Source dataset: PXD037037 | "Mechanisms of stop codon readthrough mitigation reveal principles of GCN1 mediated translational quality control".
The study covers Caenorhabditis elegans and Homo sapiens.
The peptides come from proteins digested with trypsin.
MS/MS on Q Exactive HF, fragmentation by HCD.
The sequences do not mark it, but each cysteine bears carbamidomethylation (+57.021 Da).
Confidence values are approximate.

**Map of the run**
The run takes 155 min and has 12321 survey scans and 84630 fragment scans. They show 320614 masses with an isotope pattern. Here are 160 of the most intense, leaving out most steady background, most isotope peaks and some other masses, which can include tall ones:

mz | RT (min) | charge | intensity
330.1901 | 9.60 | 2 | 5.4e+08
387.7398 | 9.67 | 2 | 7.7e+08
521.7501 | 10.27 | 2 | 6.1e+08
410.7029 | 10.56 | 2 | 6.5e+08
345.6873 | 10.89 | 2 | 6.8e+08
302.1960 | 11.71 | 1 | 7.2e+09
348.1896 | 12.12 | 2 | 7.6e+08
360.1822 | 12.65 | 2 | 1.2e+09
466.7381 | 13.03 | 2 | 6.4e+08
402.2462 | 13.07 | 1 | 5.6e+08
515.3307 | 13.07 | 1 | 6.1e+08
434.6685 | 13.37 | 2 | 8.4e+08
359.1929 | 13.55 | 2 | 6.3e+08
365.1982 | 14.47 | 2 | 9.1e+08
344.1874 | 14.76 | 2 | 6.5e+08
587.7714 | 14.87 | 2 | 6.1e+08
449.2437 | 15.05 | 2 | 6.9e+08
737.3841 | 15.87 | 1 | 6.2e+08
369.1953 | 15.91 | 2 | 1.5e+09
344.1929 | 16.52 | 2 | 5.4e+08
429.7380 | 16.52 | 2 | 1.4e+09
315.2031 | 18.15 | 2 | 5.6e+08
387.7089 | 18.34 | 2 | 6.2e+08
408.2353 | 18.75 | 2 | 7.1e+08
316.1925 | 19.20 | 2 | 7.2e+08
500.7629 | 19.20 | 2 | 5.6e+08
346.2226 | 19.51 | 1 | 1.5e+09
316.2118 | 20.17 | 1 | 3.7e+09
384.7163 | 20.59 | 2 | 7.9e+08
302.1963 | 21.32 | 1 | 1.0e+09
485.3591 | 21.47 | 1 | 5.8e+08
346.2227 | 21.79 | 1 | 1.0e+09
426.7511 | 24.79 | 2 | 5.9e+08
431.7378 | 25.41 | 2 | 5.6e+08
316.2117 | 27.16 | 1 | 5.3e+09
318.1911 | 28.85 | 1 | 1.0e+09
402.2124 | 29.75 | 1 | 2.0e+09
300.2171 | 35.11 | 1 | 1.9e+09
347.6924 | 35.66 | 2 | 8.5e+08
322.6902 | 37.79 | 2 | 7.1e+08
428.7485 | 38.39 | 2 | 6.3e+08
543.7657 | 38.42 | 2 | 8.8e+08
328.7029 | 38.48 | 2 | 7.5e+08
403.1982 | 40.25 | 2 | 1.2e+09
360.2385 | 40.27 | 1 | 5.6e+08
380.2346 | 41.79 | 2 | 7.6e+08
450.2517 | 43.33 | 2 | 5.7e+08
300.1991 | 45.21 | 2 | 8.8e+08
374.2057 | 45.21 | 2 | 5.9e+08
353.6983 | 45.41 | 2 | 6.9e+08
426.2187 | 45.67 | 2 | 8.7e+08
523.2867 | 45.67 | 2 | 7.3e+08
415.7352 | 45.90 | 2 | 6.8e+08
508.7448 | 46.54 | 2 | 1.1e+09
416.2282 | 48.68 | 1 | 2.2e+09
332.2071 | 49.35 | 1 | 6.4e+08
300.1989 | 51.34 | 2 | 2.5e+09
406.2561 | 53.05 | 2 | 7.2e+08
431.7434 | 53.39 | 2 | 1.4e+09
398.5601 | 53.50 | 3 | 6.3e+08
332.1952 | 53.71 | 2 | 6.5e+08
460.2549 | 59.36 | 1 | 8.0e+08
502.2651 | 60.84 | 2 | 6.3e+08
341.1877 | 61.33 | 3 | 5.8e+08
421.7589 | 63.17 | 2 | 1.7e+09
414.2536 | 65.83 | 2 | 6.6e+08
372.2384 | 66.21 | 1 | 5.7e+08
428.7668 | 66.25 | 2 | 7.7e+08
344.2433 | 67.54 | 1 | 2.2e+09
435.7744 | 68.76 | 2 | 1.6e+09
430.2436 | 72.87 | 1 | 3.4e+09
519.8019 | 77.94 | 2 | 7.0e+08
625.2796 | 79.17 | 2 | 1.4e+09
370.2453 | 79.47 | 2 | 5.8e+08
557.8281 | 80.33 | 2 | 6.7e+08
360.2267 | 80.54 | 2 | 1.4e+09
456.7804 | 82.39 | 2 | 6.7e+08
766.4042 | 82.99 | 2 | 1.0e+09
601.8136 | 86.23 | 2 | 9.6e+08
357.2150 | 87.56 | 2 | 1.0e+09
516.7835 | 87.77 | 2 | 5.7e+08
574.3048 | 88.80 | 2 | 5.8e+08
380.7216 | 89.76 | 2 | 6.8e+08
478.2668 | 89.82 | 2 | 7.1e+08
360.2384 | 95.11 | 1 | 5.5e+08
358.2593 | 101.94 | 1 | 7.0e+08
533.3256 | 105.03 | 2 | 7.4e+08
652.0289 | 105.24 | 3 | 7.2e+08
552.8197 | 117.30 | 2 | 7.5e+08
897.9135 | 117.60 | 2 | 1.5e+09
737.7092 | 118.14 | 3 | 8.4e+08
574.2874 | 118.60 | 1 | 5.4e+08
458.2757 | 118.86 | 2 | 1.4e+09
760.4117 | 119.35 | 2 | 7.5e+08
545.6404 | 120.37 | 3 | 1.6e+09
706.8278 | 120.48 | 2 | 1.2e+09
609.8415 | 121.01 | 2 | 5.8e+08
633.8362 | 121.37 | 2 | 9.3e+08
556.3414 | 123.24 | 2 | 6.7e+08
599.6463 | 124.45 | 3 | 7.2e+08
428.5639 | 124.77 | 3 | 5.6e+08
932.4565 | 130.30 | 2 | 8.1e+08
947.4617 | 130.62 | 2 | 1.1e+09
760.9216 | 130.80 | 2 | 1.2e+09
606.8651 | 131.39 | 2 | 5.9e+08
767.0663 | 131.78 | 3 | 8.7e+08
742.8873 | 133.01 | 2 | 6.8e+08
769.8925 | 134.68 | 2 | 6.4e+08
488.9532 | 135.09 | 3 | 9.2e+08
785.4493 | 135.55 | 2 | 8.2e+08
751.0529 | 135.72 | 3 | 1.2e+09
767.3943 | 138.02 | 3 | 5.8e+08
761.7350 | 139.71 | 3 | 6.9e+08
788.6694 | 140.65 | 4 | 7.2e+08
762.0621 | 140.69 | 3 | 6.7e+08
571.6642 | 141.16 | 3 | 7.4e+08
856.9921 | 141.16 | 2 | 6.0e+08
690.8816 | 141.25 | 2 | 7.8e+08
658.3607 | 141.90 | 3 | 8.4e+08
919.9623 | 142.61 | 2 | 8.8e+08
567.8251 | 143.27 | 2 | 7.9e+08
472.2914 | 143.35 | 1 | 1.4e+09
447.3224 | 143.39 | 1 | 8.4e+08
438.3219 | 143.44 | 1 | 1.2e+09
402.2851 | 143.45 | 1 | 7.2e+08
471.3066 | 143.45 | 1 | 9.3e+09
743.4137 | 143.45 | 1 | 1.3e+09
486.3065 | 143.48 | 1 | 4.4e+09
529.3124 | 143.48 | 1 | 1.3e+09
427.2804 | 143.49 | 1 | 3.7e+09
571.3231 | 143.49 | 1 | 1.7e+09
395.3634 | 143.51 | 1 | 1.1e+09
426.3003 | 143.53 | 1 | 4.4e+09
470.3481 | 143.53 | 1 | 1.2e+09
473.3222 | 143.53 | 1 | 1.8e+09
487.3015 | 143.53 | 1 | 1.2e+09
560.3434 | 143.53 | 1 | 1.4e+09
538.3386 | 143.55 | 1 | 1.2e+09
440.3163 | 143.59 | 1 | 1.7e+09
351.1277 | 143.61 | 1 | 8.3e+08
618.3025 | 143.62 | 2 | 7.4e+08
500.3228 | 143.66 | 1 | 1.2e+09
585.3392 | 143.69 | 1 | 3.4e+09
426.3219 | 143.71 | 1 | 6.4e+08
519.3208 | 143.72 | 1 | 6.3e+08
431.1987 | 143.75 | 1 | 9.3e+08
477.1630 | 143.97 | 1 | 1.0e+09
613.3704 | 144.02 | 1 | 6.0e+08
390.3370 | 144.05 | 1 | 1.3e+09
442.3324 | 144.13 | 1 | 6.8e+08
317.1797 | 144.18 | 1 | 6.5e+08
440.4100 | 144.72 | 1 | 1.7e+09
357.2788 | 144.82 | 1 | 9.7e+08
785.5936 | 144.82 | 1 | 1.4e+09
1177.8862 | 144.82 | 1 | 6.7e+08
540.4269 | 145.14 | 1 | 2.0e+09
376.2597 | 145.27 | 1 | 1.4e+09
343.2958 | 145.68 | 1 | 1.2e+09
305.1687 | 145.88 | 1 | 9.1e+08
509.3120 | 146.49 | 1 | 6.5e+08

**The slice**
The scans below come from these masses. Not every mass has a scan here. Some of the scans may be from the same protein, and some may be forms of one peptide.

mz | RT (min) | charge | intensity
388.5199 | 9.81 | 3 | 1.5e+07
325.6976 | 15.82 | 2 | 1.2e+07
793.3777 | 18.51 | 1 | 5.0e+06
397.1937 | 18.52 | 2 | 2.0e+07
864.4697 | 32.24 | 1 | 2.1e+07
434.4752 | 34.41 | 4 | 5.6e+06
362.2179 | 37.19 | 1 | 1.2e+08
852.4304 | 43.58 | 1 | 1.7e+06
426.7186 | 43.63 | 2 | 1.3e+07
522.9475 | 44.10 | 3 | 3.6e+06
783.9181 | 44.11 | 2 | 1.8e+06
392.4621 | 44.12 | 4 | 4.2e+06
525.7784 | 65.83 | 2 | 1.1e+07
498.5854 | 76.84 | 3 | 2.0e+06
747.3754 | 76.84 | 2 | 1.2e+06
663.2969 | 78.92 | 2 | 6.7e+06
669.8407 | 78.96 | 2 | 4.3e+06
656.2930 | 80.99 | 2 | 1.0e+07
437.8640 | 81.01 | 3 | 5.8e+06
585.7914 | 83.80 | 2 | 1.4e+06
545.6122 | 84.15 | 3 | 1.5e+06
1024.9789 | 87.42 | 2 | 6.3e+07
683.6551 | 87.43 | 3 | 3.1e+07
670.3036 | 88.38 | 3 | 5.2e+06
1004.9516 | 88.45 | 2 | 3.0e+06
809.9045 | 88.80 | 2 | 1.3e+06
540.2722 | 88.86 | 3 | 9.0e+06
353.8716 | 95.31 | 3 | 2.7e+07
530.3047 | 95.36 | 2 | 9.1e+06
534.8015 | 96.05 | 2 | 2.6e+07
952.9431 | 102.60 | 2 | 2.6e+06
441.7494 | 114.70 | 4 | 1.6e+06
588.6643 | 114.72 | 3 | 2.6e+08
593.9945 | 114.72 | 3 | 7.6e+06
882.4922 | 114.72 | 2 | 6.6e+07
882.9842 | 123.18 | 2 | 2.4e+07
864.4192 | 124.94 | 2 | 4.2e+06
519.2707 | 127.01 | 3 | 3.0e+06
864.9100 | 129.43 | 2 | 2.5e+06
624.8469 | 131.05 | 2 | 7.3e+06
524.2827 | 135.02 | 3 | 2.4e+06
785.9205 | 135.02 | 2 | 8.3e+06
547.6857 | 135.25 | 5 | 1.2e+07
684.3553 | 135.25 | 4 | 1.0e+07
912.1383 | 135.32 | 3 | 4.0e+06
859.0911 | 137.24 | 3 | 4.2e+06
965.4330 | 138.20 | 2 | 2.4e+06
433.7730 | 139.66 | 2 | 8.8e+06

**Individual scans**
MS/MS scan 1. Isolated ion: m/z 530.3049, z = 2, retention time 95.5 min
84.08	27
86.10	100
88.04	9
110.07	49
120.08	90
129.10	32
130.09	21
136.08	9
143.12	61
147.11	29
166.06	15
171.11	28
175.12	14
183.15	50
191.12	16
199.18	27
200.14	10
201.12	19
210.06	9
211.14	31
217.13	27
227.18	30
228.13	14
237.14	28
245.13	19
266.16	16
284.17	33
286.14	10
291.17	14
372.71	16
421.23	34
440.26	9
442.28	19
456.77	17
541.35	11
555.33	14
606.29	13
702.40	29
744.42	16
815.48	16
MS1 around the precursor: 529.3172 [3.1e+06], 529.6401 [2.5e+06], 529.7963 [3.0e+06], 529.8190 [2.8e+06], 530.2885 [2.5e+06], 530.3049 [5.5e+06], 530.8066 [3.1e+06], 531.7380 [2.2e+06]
Possible peptides:
  FPLFTAVHK [0.99]
Fragment matches:
mz,ion
86.10,immonium L/I
120.08,immonium F
143.12,int(AV-CO)
183.15,int(PL-CO)
110.07,immonium H
284.17,y2
129.10,y1-H2O
211.14,int(PL)
702.40,y6
147.11,y1
237.14,int(VH)
171.11,int(AV)
217.13,a2
84.08,immonium K-NH3
130.09,y1-NH3
245.13,b2
456.77,y8 2+
266.16,y2-H2O
815.48,y7
555.33,y5

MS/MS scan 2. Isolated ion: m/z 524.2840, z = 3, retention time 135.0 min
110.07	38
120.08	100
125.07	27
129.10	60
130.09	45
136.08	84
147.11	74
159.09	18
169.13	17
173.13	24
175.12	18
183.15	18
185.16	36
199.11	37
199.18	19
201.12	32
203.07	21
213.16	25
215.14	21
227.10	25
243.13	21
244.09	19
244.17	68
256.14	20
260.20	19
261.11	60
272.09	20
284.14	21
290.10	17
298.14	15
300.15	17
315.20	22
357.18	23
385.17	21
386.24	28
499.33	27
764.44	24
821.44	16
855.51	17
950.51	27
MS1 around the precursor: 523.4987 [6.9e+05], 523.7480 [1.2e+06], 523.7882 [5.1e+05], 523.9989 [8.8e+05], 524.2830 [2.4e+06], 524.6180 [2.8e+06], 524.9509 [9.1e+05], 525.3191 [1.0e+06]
Possible peptides:
  SDSIIEAGGELLAAPK [0.99]
Fragment matches:
mz,ion
147.11,y1
244.17,y2
129.10,y1-H2O
130.09,y1-NH3
386.24,y4
499.33,y5
357.18,int(GGEL)
315.20,y3
385.17,b4-H2O
203.07,b2
272.09,b3-H2O
244.09,int(GGE)
290.10,b3
300.15,int(GEL)

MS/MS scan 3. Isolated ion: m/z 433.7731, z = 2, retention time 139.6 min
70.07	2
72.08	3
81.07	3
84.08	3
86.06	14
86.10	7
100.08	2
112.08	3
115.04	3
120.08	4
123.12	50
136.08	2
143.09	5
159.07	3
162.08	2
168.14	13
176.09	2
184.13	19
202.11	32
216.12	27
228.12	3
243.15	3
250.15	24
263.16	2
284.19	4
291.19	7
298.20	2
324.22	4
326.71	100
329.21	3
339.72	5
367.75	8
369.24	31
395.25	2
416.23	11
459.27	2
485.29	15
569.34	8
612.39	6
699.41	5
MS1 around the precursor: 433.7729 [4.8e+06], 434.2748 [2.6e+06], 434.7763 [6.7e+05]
Possible peptides: none found

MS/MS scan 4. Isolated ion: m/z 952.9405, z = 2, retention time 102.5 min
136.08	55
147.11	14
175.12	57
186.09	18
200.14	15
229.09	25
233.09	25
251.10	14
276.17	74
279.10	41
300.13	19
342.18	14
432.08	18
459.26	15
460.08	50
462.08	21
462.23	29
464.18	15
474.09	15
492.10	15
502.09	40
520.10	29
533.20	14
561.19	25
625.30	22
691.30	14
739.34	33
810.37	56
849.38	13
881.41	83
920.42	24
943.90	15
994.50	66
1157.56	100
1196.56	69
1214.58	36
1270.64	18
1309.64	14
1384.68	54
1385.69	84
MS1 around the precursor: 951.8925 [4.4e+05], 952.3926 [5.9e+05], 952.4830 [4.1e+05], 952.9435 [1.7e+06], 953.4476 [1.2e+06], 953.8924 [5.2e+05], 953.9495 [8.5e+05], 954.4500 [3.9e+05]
Possible peptides: no confident match

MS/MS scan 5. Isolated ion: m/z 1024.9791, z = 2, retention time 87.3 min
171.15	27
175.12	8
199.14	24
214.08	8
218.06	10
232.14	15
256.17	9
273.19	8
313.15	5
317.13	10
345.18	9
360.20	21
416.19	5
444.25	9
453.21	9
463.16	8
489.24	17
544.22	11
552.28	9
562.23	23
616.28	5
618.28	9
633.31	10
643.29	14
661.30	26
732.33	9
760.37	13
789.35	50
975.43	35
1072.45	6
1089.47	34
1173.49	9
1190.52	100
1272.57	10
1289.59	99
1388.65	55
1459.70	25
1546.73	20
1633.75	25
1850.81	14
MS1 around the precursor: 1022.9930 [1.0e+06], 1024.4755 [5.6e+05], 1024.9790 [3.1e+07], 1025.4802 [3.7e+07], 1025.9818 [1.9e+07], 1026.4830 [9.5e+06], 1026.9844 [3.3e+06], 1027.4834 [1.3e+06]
Possible peptides:
  VVGCSSAVVTNWGNEEQGR [0.99]
Fragment matches:
mz,ion
1190.52,y10
1289.59,y11
1388.65,y12
789.35,y7
975.43,y8
1089.47,y9
171.15,a2
661.30,b7
1459.70,y13
1633.75,y15
199.14,b2
360.20,y3
1546.73,y14
489.24,y4
232.14,y2
1850.81,y17
643.29,b7-H2O
760.37,b8
317.13,int(VGC)
1272.57,y11-NH3
218.06,int(GC)
633.31,a7
1173.49,y10-NH3
256.17,b3
345.18,int(SSAV)
618.28,y5
732.33,y6
175.12,y1
1072.45,y9-NH3
416.19,b4

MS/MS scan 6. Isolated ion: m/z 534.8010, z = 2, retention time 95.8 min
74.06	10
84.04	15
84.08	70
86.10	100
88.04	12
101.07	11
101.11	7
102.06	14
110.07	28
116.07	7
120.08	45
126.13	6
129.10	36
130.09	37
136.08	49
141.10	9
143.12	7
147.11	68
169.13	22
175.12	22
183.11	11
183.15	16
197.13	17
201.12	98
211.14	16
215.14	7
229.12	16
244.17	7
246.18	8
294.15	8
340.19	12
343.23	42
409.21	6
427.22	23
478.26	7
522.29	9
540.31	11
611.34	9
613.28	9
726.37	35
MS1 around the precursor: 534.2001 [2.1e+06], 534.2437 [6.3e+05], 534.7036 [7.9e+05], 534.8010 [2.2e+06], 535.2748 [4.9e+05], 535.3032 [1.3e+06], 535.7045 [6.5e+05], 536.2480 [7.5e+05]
Possible peptides: none found

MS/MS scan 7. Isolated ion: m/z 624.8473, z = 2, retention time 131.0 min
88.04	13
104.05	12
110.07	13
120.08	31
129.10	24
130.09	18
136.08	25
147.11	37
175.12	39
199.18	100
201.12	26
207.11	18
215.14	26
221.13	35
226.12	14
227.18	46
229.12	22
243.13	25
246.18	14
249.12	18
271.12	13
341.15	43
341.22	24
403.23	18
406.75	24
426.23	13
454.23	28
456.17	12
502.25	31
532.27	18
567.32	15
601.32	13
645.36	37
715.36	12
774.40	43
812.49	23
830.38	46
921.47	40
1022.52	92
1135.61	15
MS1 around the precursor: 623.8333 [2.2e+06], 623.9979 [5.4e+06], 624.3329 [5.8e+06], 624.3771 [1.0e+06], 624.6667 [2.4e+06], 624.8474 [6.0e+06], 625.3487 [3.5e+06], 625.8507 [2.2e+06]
Possible peptides:
  ILTFEIEVER [0.99]
Fragment matches:
mz,ion
199.18,a2
1022.52,y8
227.18,b2
774.40,y6
921.47,y7
175.12,y1
645.36,y5
221.13,int(TF-CO)
120.08,immonium F
215.14,int(LT)
201.12,int(EV-CO)
243.13,int(EI)
229.12,int(EV)
403.23,y3
249.12,int(TF)
532.27,y4
1135.61,y9
Further peaks fit a co-eluting peptide: MRVDVNDLDPQDIIVK/3 at m/z 624.00, with y1 147.11, y2 246.18, b4 502.25, b5 601.32, y7 812.49, b7 830.38

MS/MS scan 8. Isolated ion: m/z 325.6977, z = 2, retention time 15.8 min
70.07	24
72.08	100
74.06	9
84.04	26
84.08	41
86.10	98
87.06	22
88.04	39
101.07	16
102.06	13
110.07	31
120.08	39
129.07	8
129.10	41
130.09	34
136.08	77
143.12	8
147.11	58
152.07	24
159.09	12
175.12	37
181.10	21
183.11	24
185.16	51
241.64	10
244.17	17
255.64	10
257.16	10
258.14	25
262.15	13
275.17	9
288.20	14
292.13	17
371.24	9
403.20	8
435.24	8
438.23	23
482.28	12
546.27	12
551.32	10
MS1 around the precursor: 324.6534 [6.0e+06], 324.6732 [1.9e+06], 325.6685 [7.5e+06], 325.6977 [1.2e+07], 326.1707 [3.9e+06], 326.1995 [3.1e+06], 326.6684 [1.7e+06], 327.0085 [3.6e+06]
Possible peptides: no peptide assigned

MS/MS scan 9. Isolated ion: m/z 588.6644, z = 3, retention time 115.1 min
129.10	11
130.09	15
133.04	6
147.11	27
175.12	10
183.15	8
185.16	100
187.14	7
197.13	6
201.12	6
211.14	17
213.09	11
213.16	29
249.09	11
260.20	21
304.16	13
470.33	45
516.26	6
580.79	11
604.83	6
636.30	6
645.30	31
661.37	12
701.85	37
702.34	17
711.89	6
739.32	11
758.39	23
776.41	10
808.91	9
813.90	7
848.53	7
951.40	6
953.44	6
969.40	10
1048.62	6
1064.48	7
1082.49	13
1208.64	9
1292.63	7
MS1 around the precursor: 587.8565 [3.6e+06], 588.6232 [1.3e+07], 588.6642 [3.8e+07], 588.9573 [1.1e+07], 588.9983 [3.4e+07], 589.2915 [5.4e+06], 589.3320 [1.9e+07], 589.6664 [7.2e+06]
Possible peptides:
  LVETLCAEHQIPLIK [0.99]
Fragment matches:
mz,ion
185.16,a2
470.33,y4
213.16,b2
147.11,y1
260.20,y2
211.14,int(IP)
130.09,y1-NH3
661.37,y11 2+
129.10,y1-H2O
776.41,y13 2+
1208.64,y10
183.15,int(IP-CO)
848.53,y7
187.14,y3 2+
604.83,y10 2+
1048.62,y9
711.89,y12 2+
133.04,immonium C(cam)

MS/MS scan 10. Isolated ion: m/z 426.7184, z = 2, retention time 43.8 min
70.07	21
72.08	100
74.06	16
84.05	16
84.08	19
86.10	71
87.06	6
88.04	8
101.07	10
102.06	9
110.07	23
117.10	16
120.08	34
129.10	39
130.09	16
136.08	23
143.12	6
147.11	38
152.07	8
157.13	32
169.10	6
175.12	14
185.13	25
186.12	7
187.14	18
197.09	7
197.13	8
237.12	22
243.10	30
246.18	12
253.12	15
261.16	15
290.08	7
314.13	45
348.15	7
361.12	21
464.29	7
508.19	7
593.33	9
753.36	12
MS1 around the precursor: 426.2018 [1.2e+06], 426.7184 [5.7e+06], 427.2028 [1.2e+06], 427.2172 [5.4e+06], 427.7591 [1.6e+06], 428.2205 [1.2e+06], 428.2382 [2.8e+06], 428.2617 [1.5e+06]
Possible peptides:
  VCEAFVK [0.99]
Fragment matches:
mz,ion
72.08,immonium V
129.10,y1-H2O
147.11,y1
120.08,immonium F
361.12,int(CEA)
84.08,immonium K-NH3
84.05,immonium E-H2O
130.09,y1-NH3
753.36,y6
246.18,y2
593.33,y5
102.06,immonium E
464.29,y4
348.15,int(EAF)
508.19,int(CEAF)

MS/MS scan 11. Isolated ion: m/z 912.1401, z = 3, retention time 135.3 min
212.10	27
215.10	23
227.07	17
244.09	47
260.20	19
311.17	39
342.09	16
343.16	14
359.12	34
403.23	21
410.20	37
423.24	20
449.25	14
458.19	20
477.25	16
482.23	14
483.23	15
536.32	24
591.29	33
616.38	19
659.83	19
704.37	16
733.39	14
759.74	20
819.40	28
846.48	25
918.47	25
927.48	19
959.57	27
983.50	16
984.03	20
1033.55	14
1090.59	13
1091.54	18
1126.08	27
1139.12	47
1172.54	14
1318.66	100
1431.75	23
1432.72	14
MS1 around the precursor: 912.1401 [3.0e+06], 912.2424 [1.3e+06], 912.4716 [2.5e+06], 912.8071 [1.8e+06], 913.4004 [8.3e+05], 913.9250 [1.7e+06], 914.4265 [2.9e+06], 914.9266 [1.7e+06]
Possible peptides:
  VDQDPNVITAHLIPHTHDDLGWIK [0.99]
Fragment matches:
mz,ion
1318.66,y11
1139.12,y20 2+
311.17,int(PNV)
359.12,int(DQD)
212.10,int(PN)
918.47,y16-H2O 2+
1431.75,y12
215.10,b2
984.03,y17 2+
423.24,int(ITAH)
458.19,b4
659.83,y11 2+
260.20,y2
616.38,y5
927.48,y16 2+
983.50,y8
1033.55,y18 2+
449.25,int(IPHT)
343.16,b3
1090.59,y19 2+

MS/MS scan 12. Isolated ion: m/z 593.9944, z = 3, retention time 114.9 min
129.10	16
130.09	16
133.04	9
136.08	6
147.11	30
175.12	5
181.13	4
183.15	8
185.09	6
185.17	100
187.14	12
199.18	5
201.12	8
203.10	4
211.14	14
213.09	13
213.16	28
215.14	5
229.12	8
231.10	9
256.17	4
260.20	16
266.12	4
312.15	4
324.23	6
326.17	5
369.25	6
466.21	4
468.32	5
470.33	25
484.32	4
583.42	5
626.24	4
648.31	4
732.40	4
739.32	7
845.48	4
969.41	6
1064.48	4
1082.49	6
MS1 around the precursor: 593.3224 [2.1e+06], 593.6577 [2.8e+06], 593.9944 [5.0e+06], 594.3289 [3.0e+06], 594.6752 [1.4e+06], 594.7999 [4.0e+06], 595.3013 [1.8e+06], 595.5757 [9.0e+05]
Possible peptides:
  LVETLCAEH[+15.9949]QIPLIK [0.35]
Fragment matches:
mz,ion
185.17,a2
147.11,y1
213.16,b2
470.33,y4
260.20,y2
129.10,y1-H2O
130.09,y1-NH3
211.14,int(IP)
213.09,int(ET-H2O)
187.14,y3 2+
231.10,int(ET)
133.04,immonium C(cam)
201.12,int(VE-CO)
229.12,int(VE)
183.15,int(IP-CO)
324.23,int(IPL)
215.14,int(TL)
583.42,y5
203.10,int(ET-CO)

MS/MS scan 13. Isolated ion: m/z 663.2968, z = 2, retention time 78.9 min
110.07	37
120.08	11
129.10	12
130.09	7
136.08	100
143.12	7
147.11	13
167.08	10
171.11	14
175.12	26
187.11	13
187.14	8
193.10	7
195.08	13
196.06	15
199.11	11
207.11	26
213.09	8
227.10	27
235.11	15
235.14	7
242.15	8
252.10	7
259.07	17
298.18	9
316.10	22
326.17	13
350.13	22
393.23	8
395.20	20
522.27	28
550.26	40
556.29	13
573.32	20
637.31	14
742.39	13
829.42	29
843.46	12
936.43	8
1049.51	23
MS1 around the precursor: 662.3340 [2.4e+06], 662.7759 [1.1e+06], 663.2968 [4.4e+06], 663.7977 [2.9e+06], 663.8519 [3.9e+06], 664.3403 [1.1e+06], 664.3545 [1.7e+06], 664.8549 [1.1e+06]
Possible peptides:
  EM[+15.9949]GYSSVYFAR [0.99]
Fragment matches:
mz,ion
136.08,immonium Y
829.42,y7
175.12,y1
1049.51,y9
316.10,b3-H2O
259.07,b2-H2O
742.39,y6
556.29,y4
120.08,immonium F
213.09,b2-CH4SO
393.23,y3

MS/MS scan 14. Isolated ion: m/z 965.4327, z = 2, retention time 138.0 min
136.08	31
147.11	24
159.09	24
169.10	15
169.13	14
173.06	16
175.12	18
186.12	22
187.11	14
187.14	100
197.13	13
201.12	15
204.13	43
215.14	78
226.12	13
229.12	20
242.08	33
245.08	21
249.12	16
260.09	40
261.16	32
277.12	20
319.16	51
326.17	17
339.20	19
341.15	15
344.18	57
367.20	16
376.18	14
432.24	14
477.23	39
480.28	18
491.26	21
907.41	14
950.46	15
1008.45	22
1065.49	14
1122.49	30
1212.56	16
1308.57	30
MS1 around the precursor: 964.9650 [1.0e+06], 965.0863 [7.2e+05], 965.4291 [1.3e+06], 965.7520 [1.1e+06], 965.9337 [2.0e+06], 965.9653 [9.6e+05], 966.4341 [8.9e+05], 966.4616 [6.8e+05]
Possible peptides:
  TLEFMWNTSDDITDNK [0.99]
Fragment matches:
mz,ion
187.14,a2
215.14,b2
344.18,b3
477.23,y4
261.16,y2
1122.49,y10
1308.57,y11
147.11,y1
159.09,immonium W
1008.45,y9
491.26,b4
277.12,int(EF)
229.12,int(DI)
326.17,b3-H2O
249.12,int(EF-CO)
201.12,int(DI-CO)
907.41,y8
376.18,y3
197.13,b2-H2O

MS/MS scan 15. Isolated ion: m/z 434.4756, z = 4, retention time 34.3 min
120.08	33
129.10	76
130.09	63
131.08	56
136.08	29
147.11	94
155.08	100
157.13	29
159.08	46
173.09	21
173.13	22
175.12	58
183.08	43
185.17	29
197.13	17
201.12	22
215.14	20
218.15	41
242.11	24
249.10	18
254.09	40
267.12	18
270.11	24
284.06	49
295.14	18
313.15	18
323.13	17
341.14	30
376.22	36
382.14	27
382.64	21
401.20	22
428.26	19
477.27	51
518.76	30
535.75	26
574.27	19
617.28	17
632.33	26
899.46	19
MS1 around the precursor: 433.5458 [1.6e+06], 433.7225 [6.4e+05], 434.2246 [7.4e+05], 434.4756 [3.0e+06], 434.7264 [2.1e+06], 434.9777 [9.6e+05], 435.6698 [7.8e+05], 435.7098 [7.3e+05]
Possible peptides:
  EASALVQHHDAVTGTAK [0.90]
Fragment matches:
mz,ion
147.11,y1
129.10,y1-H2O
130.09,y1-NH3
477.27,y5
183.08,b2-H2O
218.15,y2
376.22,y4
341.14,b4-H2O
518.76,y10 2+
632.33,y12 2+
535.75,b10-H2O 2+
270.11,b3-H2O
201.12,y2-NH3
173.09,a2
899.46,y9

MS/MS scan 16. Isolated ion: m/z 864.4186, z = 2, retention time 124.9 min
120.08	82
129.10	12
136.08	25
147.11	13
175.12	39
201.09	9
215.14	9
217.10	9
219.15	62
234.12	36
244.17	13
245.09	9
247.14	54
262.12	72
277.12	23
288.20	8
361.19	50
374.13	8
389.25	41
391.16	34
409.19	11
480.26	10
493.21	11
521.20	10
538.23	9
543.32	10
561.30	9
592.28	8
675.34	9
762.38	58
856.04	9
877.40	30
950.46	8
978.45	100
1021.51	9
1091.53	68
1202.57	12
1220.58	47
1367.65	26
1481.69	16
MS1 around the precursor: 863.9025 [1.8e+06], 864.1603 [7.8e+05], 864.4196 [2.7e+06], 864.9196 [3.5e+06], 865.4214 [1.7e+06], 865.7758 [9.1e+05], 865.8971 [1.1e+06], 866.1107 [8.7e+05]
Possible peptides:
  VFNFEITDSNGDTIR [0.99]
Fragment matches:
mz,ion
978.45,y9
120.08,immonium F
262.12,int(FN)
1091.53,y10
219.15,a2
762.38,y7
247.14,b2
361.19,b3
1220.58,y11
389.25,y3
175.12,y1
234.12,int(FN-CO)
391.16,int(NFE)
877.40,y8
1367.65,y12
277.12,int(FE)
1481.69,y13
1202.57,y11-H2O
409.19,int(FNF)
561.30,y5
215.14,int(IT)
538.23,int(FNFE)
675.34,y6
288.20,y2
374.13,int(DSNG)

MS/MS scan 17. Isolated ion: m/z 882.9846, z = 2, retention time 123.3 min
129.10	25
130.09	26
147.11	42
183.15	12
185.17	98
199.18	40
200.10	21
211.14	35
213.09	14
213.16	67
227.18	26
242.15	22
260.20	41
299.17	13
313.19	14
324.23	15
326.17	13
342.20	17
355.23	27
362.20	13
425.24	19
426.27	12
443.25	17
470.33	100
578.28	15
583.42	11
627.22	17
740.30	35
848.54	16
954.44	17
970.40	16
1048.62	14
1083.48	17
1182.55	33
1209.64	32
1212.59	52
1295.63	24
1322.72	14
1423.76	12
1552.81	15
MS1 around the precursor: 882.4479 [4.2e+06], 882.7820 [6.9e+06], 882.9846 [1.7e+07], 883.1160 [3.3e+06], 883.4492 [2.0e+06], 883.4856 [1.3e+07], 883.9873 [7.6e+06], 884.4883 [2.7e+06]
Possible peptides:
  LVETLCAEHQ[+0.9840]IPLIK [0.35]
Fragment matches:
mz,ion
470.33,y4
185.17,a2
213.16,b2
147.11,y1
260.20,y2
199.18,int(LI-CO)
211.14,int(IP)
1182.55,b10
1209.64,y10
227.18,int(LI)
130.09,y1-NH3
129.10,y1-H2O
1295.63,b11
425.24,b4-H2O
443.25,b4
342.20,b3
324.23,int(IPL)
1552.81,y13
1322.72,y11
183.15,int(IP-CO)
1423.76,y12
583.42,y5

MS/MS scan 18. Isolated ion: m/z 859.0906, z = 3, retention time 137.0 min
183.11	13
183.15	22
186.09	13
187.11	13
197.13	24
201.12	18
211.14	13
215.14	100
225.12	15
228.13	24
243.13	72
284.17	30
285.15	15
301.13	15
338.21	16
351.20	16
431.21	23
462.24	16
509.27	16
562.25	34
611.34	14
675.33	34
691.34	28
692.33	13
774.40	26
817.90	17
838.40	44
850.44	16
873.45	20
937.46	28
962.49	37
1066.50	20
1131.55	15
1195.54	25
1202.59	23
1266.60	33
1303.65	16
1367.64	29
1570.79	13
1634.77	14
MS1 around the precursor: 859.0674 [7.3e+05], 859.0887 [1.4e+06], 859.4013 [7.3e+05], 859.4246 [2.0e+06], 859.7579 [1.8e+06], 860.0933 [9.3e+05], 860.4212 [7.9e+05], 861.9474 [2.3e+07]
Possible peptides:
  ELLNGQSAQGPLTAEEVYLMM[+15.9949]HK [0.85]
  ELLNGQSAQGPLTAEEVYLM[+15.9949]MHK [0.15]
The doubt is over which residue is modified.
Fragment matches (top candidate):
mz,ion
215.14,a2
243.13,b2
838.40,y6
675.33,y5
562.25,y4
1266.60,y10
284.17,y2
1367.64,y11
937.46,y7
774.40,y6-CH4SO
1195.54,y9
228.13,int(LN)
431.21,y3
1202.59,y10-CH4SO
183.15,int(PL-CO)
1066.50,y8
817.90,y14 2+
338.21,b3-H2O
509.27,b5-H2O
1131.55,y9-CH4SO
225.12,b2-H2O
285.15,int(LNG)
1634.77,y14
211.14,int(PL)
186.09,int(GQ)
1570.79,y14-CH4SO

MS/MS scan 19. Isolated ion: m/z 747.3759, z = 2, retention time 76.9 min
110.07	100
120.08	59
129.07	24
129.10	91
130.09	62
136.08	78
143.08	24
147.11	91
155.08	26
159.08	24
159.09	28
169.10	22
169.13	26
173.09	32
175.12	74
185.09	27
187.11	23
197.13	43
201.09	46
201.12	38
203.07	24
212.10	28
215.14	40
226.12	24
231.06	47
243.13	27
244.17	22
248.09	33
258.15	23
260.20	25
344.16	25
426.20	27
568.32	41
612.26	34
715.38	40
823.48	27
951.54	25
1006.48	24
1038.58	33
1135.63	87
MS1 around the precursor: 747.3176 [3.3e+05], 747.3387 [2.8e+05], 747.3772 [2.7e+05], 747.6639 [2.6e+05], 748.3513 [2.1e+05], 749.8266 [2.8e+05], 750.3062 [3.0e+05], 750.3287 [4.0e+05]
Possible peptides:
  DDQPSGAYIFRPK [0.99]
Fragment matches:
mz,ion
147.11,y1
129.10,y1-H2O
1135.63,y10
136.08,immonium Y
130.09,y1-NH3
120.08,immonium F
231.06,b2
568.32,y10 2+
1038.58,y9
823.48,y6
951.54,y8
203.07,a2
244.17,y2

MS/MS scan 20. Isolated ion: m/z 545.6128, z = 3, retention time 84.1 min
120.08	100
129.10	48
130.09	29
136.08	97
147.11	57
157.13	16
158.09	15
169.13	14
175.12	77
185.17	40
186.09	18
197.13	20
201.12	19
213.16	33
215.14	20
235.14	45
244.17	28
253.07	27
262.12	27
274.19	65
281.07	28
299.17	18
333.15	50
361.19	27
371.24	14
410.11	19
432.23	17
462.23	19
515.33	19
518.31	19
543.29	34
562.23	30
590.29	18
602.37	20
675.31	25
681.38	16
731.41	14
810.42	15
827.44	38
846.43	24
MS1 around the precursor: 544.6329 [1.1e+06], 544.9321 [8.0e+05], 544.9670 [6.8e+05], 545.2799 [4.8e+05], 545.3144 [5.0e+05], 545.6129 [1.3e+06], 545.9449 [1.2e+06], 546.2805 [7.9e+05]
Possible peptides:
  REM[+15.9949]ELIDESGALVR isolated at M+1 [0.99]
Fragment matches:
mz,ion
175.12,y1
274.19,y2
562.23,b4
675.31,b5
846.43,y8
602.37,y6
515.33,y5
158.09,y1-NH3
731.41,y7

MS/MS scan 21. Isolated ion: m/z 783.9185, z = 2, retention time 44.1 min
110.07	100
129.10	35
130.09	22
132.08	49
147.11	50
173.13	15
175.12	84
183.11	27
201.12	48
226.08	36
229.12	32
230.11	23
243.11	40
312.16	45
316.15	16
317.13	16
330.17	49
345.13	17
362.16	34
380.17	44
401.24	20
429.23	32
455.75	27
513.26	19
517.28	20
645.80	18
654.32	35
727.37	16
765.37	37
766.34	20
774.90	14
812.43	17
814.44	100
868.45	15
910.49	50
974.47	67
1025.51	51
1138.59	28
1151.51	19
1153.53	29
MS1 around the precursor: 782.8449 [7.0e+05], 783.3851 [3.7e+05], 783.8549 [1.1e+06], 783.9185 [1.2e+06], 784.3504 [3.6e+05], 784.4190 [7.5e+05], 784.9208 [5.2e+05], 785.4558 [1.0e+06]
Possible peptides:
  LSEVIN[+0.9840]NRHENIK [0.99]
Fragment matches:
mz,ion
110.07,immonium H
1025.51,y8
910.49,y7
147.11,y1
330.17,b3
201.12,b2
312.16,b3-H2O
654.32,b11 2+
129.10,y1-H2O
229.12,int(EV)
429.23,b4
1138.59,y9
455.75,y7 2+
183.11,b2-H2O
130.09,y1-NH3
401.24,a4
513.26,y8 2+
727.37,y12 2+
316.15,int(SEV)
173.13,a2

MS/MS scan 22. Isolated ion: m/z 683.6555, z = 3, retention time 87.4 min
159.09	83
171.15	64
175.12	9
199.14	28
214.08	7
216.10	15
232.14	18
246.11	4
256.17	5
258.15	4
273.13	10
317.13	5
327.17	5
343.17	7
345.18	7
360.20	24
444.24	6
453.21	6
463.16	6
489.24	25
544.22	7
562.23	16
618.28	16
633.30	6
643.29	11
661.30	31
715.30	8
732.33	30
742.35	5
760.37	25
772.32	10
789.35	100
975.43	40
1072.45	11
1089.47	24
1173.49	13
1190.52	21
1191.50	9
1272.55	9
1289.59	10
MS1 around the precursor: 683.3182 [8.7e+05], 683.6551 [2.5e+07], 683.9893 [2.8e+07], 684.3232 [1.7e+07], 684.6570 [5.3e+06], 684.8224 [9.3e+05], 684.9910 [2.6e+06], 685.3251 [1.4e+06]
The same neutral mass as scan 5, at another charge and at about the same time. Shared peaks include scan 5's y4, y5, y6, y7, y8, y9, y10 and y11.
Possible peptides:
  VVGCSSAVVTNWGNEEQGR [0.99]
Fragment matches:
mz,ion
789.35,y7
159.09,immonium W
171.15,a2
975.43,y8
661.30,b7
732.33,y6
199.14,b2
489.24,y4
760.37,b8
360.20,y3
1089.47,y9
1190.52,y10
232.14,y2
618.28,y5
216.10,int(TN)
1173.49,y10-NH3
643.29,b7-H2O
1072.45,y9-NH3
772.32,y7-NH3
1289.59,y11
1272.55,y11-NH3
175.12,y1
715.30,y6-NH3
345.18,int(SSAV)
343.17,y3-NH3
633.30,a7
317.13,int(VGC)
256.17,b3
742.35,b8-H2O
258.15,int(SAV)
246.11,int(SSA)

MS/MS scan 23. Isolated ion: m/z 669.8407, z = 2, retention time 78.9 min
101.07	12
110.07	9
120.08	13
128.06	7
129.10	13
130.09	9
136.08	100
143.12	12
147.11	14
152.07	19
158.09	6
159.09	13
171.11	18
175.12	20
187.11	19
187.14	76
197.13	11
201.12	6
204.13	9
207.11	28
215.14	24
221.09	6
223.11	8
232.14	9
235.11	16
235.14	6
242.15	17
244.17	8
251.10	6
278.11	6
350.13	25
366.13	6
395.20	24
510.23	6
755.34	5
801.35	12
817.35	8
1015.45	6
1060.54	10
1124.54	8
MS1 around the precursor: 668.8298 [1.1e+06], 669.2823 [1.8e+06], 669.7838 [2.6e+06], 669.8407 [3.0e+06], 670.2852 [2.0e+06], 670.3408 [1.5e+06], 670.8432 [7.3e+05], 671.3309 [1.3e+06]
Possible peptides:
  TIAGLQEM[+15.9949]QFGK [0.90]
Fragment matches:
mz,ion
187.14,a2
215.14,b2
187.11,y2-NH3
242.15,int(IAG)
147.11,y1
120.08,immonium F
129.10,y1-H2O
101.07,immonium Q
197.13,b2-H2O
1060.54,y10-CH4SO
204.13,y2
130.09,y1-NH3
1124.54,y10
755.34,y6

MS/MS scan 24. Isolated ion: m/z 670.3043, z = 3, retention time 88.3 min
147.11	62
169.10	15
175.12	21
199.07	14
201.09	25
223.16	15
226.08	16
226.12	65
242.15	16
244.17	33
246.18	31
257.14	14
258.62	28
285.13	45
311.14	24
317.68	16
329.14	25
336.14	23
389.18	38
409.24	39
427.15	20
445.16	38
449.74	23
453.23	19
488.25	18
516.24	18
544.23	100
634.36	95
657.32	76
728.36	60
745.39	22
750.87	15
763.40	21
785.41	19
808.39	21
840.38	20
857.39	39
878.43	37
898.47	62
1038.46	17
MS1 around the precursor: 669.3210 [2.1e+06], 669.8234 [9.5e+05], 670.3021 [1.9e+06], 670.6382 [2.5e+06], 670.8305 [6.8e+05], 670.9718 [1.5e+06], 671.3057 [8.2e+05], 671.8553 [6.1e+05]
Possible peptides:
  HFCVLAENCDEPQYVK [0.99]
Fragment matches:
mz,ion
544.23,b4
634.36,y5
657.32,b5
226.12,int(PQ)
147.11,y1
728.36,b6
285.13,b2
409.24,y3
857.39,b7
389.18,int(PQY)
445.16,b3
878.43,y7
246.18,y2
201.09,int(AE)
745.39,y6-H2O
763.40,y6
427.15,b3-H2O
488.25,int(PQYV)
516.24,a4
1038.46,y8
317.68,y5 2+
257.14,a2

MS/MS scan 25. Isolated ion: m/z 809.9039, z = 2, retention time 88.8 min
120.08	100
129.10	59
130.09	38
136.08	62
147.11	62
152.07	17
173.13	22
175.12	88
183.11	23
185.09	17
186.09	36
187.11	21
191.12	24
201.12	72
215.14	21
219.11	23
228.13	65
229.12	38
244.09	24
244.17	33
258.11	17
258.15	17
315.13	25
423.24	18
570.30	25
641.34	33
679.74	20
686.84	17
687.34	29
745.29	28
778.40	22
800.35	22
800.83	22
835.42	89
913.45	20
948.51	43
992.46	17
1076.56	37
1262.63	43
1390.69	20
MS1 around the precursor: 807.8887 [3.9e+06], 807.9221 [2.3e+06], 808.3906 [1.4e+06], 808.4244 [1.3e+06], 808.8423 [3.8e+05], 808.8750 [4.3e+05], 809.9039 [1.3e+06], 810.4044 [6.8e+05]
Possible peptides:
  VEQGEQLGHAFTFR [0.99]
Fragment matches:
mz,ion
120.08,immonium F
835.42,y7
175.12,y1
201.12,a2
948.51,y8
1262.63,y11
229.12,b2
1076.56,y9
186.09,int(QG)
641.34,y5
687.34,y12-NH3 2+
315.13,int(EQG)
570.30,y4
191.12,int(AF-CO)
219.11,int(AF)
778.40,y6
1390.69,y12
423.24,y3
258.11,int(EQ)
686.84,y12-H2O 2+

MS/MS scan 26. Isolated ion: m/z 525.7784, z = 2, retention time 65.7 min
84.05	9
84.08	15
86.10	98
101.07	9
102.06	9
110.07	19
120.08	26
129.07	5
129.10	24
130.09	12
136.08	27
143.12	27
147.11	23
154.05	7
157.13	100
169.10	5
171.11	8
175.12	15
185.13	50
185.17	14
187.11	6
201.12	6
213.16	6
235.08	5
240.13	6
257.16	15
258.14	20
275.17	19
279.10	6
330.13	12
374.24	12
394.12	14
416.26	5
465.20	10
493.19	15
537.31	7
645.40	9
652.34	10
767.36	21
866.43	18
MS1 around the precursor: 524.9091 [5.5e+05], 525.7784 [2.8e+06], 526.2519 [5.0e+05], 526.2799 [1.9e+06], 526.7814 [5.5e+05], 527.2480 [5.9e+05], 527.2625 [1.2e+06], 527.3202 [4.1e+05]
Possible peptides:
  ALVDDYVQK [0.99]
Fragment matches:
mz,ion
157.13,a2
86.10,immonium L/I
185.13,b2
136.08,immonium Y
129.10,y1-H2O
147.11,y1
767.36,y6
258.14,y2-NH3
275.17,y2
866.43,y7
493.19,int(VDDY)
257.16,y2-H2O
84.08,immonium K-NH3
185.17,int(LV-CO)
394.12,int(DDY)
330.13,int(VDD)
130.09,y1-NH3
374.24,y3
652.34,y5
84.05,immonium Q-NH3
101.07,immonium Q
537.31,y4
213.16,int(LV)
279.10,int(DY)

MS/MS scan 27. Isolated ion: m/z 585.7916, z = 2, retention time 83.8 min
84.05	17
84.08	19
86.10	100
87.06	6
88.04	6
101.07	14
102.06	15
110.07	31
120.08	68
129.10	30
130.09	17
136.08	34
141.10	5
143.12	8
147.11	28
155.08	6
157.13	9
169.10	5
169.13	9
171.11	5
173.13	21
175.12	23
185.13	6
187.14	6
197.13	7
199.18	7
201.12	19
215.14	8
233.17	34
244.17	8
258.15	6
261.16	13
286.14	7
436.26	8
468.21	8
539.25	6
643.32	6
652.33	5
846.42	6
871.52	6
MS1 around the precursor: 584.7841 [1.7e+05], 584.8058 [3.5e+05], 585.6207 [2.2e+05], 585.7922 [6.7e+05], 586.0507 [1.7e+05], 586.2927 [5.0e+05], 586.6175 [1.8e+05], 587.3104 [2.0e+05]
Possible peptides:
  FLEELASM[+15.9949]SK [0.99]
Fragment matches:
mz,ion
86.10,immonium L/I
120.08,immonium F
233.17,a2
129.10,y1-H2O
147.11,y1
84.08,immonium K-NH3
130.09,y1-NH3
84.05,immonium E-H2O
102.06,immonium E
261.16,b2
157.13,int(LA-CO)
468.21,y4
846.42,y8-CH4SO
539.25,y5
185.13,int(LA)
652.33,y6

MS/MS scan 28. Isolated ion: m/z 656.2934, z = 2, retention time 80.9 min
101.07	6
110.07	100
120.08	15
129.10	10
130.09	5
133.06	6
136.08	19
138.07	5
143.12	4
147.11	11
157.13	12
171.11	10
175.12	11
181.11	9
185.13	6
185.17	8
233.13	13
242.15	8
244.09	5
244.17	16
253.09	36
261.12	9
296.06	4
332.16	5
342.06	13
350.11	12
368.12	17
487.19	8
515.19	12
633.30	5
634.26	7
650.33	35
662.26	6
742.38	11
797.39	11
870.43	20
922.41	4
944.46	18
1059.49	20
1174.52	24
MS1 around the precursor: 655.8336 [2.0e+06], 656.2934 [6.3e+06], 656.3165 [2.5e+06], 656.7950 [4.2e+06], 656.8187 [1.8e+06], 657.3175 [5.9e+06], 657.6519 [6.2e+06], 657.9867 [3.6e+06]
Possible peptides:
  HDDFFPYASGR [0.99]
Fragment matches:
mz,ion
110.07,immonium H
253.09,b2
650.33,y6
1174.52,y10
1059.49,y9
136.08,immonium Y
944.46,y8
368.12,b3
120.08,immonium F
233.13,int(PY-CO)
350.11,b3-H2O
515.19,b4
797.39,y7
175.12,y1
261.12,int(PY)
487.19,a4
634.26,a5
662.26,b5
633.30,y6-NH3
332.16,int(PYA)

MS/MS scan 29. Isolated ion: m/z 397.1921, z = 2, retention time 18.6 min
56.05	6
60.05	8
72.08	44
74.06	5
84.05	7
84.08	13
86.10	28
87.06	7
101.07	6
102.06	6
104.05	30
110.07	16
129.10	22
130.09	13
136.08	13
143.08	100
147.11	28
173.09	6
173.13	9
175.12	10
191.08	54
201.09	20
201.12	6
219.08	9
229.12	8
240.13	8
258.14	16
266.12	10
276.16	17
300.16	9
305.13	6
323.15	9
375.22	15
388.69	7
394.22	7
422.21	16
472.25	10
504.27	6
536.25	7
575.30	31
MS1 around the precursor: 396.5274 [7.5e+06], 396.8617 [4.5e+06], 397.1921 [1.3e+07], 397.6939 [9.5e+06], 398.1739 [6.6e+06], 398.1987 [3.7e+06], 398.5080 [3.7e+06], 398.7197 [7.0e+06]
Possible peptides:
  SMAEVEK [0.99]
Fragment matches:
mz,ion
191.08,a2
72.08,immonium V
575.30,y5
104.05,immonium M
147.11,y1
129.10,y1-H2O
201.09,int(AE)
276.16,y2
258.14,y2-H2O
375.22,y3
130.09,y1-NH3
84.08,immonium K-NH3
300.16,int(AEV)
219.08,b2
60.05,a1
229.12,int(EV)
84.05,immonium E-H2O
102.06,immonium E
201.12,int(EV-CO)
173.09,int(AE-CO)
504.27,y4

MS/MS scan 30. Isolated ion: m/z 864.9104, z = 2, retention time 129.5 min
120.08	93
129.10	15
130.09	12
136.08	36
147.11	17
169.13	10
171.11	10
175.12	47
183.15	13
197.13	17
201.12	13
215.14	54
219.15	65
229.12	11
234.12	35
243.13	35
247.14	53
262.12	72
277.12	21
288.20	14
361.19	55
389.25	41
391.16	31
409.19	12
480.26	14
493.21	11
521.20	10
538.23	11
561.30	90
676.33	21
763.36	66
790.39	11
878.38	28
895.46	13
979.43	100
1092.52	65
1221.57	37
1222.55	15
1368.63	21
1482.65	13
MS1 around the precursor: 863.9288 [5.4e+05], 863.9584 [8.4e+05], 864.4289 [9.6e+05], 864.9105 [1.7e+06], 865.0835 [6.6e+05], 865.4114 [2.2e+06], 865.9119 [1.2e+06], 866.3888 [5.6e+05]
Compared with scan 16, the neutral mass is about 0.98 Da heavier. The peaks in common include scan 16's b2, b3, y1, y2, y3 and y5. Moved by the same mass: scan 16's y6 to 676.33, y7 to 763.36, y8 to 878.38, y9 to 979.43, y10 to 1092.52.
Possible peptides:
  VFNFEITDSN[+0.9840]GDTIR [0.99]
Fragment matches:
mz,ion
979.43,y9
120.08,immonium F
561.30,y5
262.12,int(FN)
763.36,y7
219.15,a2
1092.52,y10
361.19,b3
215.14,int(IT)
247.14,b2
175.12,y1
389.25,y3
1221.57,y11
243.13,int(EI)
234.12,int(FN-CO)
391.16,int(NFE)
878.38,y8
676.33,y6
277.12,int(FE)
1368.63,y12
197.13,int(IT-H2O)
288.20,y2
409.19,int(FNF)
538.23,int(FNFE)

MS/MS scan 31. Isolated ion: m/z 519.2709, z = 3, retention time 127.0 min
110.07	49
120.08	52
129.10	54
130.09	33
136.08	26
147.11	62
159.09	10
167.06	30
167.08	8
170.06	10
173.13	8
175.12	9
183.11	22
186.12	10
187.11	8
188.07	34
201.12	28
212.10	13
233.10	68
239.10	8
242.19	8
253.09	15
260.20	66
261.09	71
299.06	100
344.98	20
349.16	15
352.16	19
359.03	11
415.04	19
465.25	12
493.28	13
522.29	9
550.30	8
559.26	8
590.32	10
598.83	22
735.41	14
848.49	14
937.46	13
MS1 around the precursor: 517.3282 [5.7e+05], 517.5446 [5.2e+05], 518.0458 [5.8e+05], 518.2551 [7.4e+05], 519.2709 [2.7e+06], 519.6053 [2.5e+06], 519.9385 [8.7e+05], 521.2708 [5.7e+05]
Possible peptides:
  MEVPNHLNVFDLK [0.99]
Fragment matches:
mz,ion
261.09,b2
233.10,a2
260.20,y2
147.11,y1
129.10,y1-H2O
120.08,immonium F
110.07,immonium H
130.09,y1-NH3
598.83,y10 2+
349.16,int(PNH)
735.41,y6
848.49,y7
212.10,int(PN)
493.28,y8 2+
590.32,y10-NH3 2+
522.29,y4
550.30,y9 2+
242.19,y2-H2O

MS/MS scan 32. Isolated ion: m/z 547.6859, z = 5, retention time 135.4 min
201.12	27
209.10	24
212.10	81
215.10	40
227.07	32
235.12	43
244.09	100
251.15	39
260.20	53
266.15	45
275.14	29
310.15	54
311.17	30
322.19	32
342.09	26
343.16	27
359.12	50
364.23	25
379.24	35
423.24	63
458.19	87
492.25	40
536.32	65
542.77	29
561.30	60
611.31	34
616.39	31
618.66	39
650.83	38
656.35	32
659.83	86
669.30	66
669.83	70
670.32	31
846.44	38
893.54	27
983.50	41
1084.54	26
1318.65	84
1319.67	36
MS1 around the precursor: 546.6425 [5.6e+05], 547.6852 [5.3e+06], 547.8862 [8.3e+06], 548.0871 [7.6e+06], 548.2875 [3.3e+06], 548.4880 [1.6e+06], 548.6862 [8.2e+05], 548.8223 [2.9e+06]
Same neutral mass as scan 11, in a different charge state and at about the same time. Shared peaks include scan 11's b2, b3, b4, y2, y5, y8, y11 and y11 2+.
Possible peptides:
  VDQDPNVITAHLIPHTHDDLGWIK [0.99]
Fragment matches:
mz,ion
244.09,int(DQ)
458.19,b4
659.83,y11 2+
1318.65,y11
212.10,int(PN)
423.24,int(ITAH)
561.30,y14 3+
310.15,int(TAH)
260.20,y2
359.12,int(DQD)
235.12,int(PH)
983.50,y8
492.25,y8 2+
215.10,b2
251.15,int(HL)
618.66,y16 3+
650.83,y11-H2O 2+
846.44,y7
611.31,y10 2+
656.35,y17 3+
322.19,int(AHL)
616.39,y5
311.17,int(PNV)
542.77,y9 2+
343.16,b3
1084.54,y9
364.23,int(HLI)
209.10,int(AH)

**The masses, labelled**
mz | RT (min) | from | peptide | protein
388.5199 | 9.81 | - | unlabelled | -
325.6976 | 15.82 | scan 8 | unlabelled | -
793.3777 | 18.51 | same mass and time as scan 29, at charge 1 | SMAEVEK | gpdh-2
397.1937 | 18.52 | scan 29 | SMAEVEK | gpdh-2
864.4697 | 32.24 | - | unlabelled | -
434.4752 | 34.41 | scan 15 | EASALVQHHDAVTGTAK | aman-1
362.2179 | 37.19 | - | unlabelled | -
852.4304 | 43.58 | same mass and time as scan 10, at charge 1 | VCEAFVK | gpdh-2
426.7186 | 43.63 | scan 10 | VCEAFVK | gpdh-2
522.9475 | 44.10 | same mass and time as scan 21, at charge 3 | LSEVIN[+0.9840]NRHENIK | gpdh-2
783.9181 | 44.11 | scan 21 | LSEVIN[+0.9840]NRHENIK | gpdh-2
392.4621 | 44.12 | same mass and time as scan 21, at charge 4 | LSEVIN[+0.9840]NRHENIK | gpdh-2
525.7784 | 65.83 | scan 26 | ALVDDYVQK | rpa-1
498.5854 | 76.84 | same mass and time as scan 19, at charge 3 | DDQPSGAYIFRPK | aman-1
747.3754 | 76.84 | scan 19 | DDQPSGAYIFRPK | aman-1
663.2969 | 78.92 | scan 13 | EM[+15.9949]GYSSVYFAR | aman-1
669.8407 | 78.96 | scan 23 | TIAGLQEM[+15.9949]QFGK | rpa-1
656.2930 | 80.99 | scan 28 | HDDFFPYASGR | aman-1
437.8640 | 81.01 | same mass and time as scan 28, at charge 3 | HDDFFPYASGR | aman-1
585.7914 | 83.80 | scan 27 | FLEELASM[+15.9949]SK | drh-3
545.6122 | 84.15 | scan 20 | REM[+15.9949]ELIDESGALVR isolated at M+1 | rpa-1
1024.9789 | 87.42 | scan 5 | VVGCSSAVVTNWGNEEQGR | rps-12
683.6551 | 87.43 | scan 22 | VVGCSSAVVTNWGNEEQGR | rps-12
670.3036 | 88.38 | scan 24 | HFCVLAENCDEPQYVK | rps-12
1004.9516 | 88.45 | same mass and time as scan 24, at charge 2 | HFCVLAENCDEPQYVK | rps-12
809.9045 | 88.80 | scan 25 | VEQGEQLGHAFTFR | rpa-1
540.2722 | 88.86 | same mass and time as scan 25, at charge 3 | VEQGEQLGHAFTFR | rpa-1
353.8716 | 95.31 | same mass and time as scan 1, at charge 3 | FPLFTAVHK | gpdh-2
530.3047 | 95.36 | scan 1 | FPLFTAVHK | gpdh-2
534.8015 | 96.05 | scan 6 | unlabelled | -
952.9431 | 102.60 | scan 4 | unlabelled | -
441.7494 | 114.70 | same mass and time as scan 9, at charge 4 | LVETLCAEHQIPLIK | rps-12
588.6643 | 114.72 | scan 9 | LVETLCAEHQIPLIK | rps-12
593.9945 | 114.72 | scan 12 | LVETLCAEH[+15.9949]QIPLIK (only a guess) | rps-12, if the peptide is right
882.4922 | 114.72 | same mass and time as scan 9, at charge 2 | LVETLCAEHQIPLIK | rps-12
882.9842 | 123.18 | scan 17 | LVETLCAEHQ[+0.9840]IPLIK (only a guess) | rps-12, if the peptide is right
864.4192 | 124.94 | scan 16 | VFNFEITDSNGDTIR | rpa-1
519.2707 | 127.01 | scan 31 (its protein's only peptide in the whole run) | MEVPNHLNVFDLK | mff-1 (rests on one peptide)
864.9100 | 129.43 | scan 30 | VFNFEITDSN[+0.9840]GDTIR | rpa-1
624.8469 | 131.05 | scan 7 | ILTFEIEVER | aman-1
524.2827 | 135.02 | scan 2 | SDSIIEAGGELLAAPK | rpa-1
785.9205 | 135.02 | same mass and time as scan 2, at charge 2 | SDSIIEAGGELLAAPK | rpa-1
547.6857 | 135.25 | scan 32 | VDQDPNVITAHLIPHTHDDLGWIK | aman-1
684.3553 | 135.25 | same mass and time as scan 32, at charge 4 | VDQDPNVITAHLIPHTHDDLGWIK | aman-1
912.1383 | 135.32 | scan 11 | VDQDPNVITAHLIPHTHDDLGWIK | aman-1
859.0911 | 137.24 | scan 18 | ELLNGQSAQGPLTAEEVYLMM[+15.9949]HK (site uncertain) | gpdh-2
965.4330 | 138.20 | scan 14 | TLEFMWNTSDDITDNK | aman-1
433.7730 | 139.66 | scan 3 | unlabelled | -

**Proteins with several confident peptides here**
- Scans 1, 10, 18, 21 and 29: 5 peptides of Probable glycerol-3-phosphate dehydrogenase 2 (gpdh-2, P34517). These scans cover residues 83-95, 316-322, 326-355 and 362-370 of its 392 residues.
- Scans 2, 16, 20, 23, 25, 26 and 30: 6 peptides of Probable replication factor A 73 kDa subunit (rpa-1, Q19537). These scans cover residues 50-63, 258-272, 320-335, 381-394, 405-413 and 480-491 of its 655 residues.
- Scans 5, 9, 22 and 24: 3 peptides of Small ribosomal subunit protein eS12 (rps-12, P49196). These scans cover residues 56-86 and 111-129 of its 140 residues. Scans 12 and 17 may belong here too.
- Scans 7, 11, 13, 14, 15, 19, 28 and 32: 7 peptides of Alpha-mannosidase (aman-1, Q20829). These scans cover residues 29-52, 183-193, 207-222, 344-354, 404-420, 618-630 and 941-950 of its 955 residues.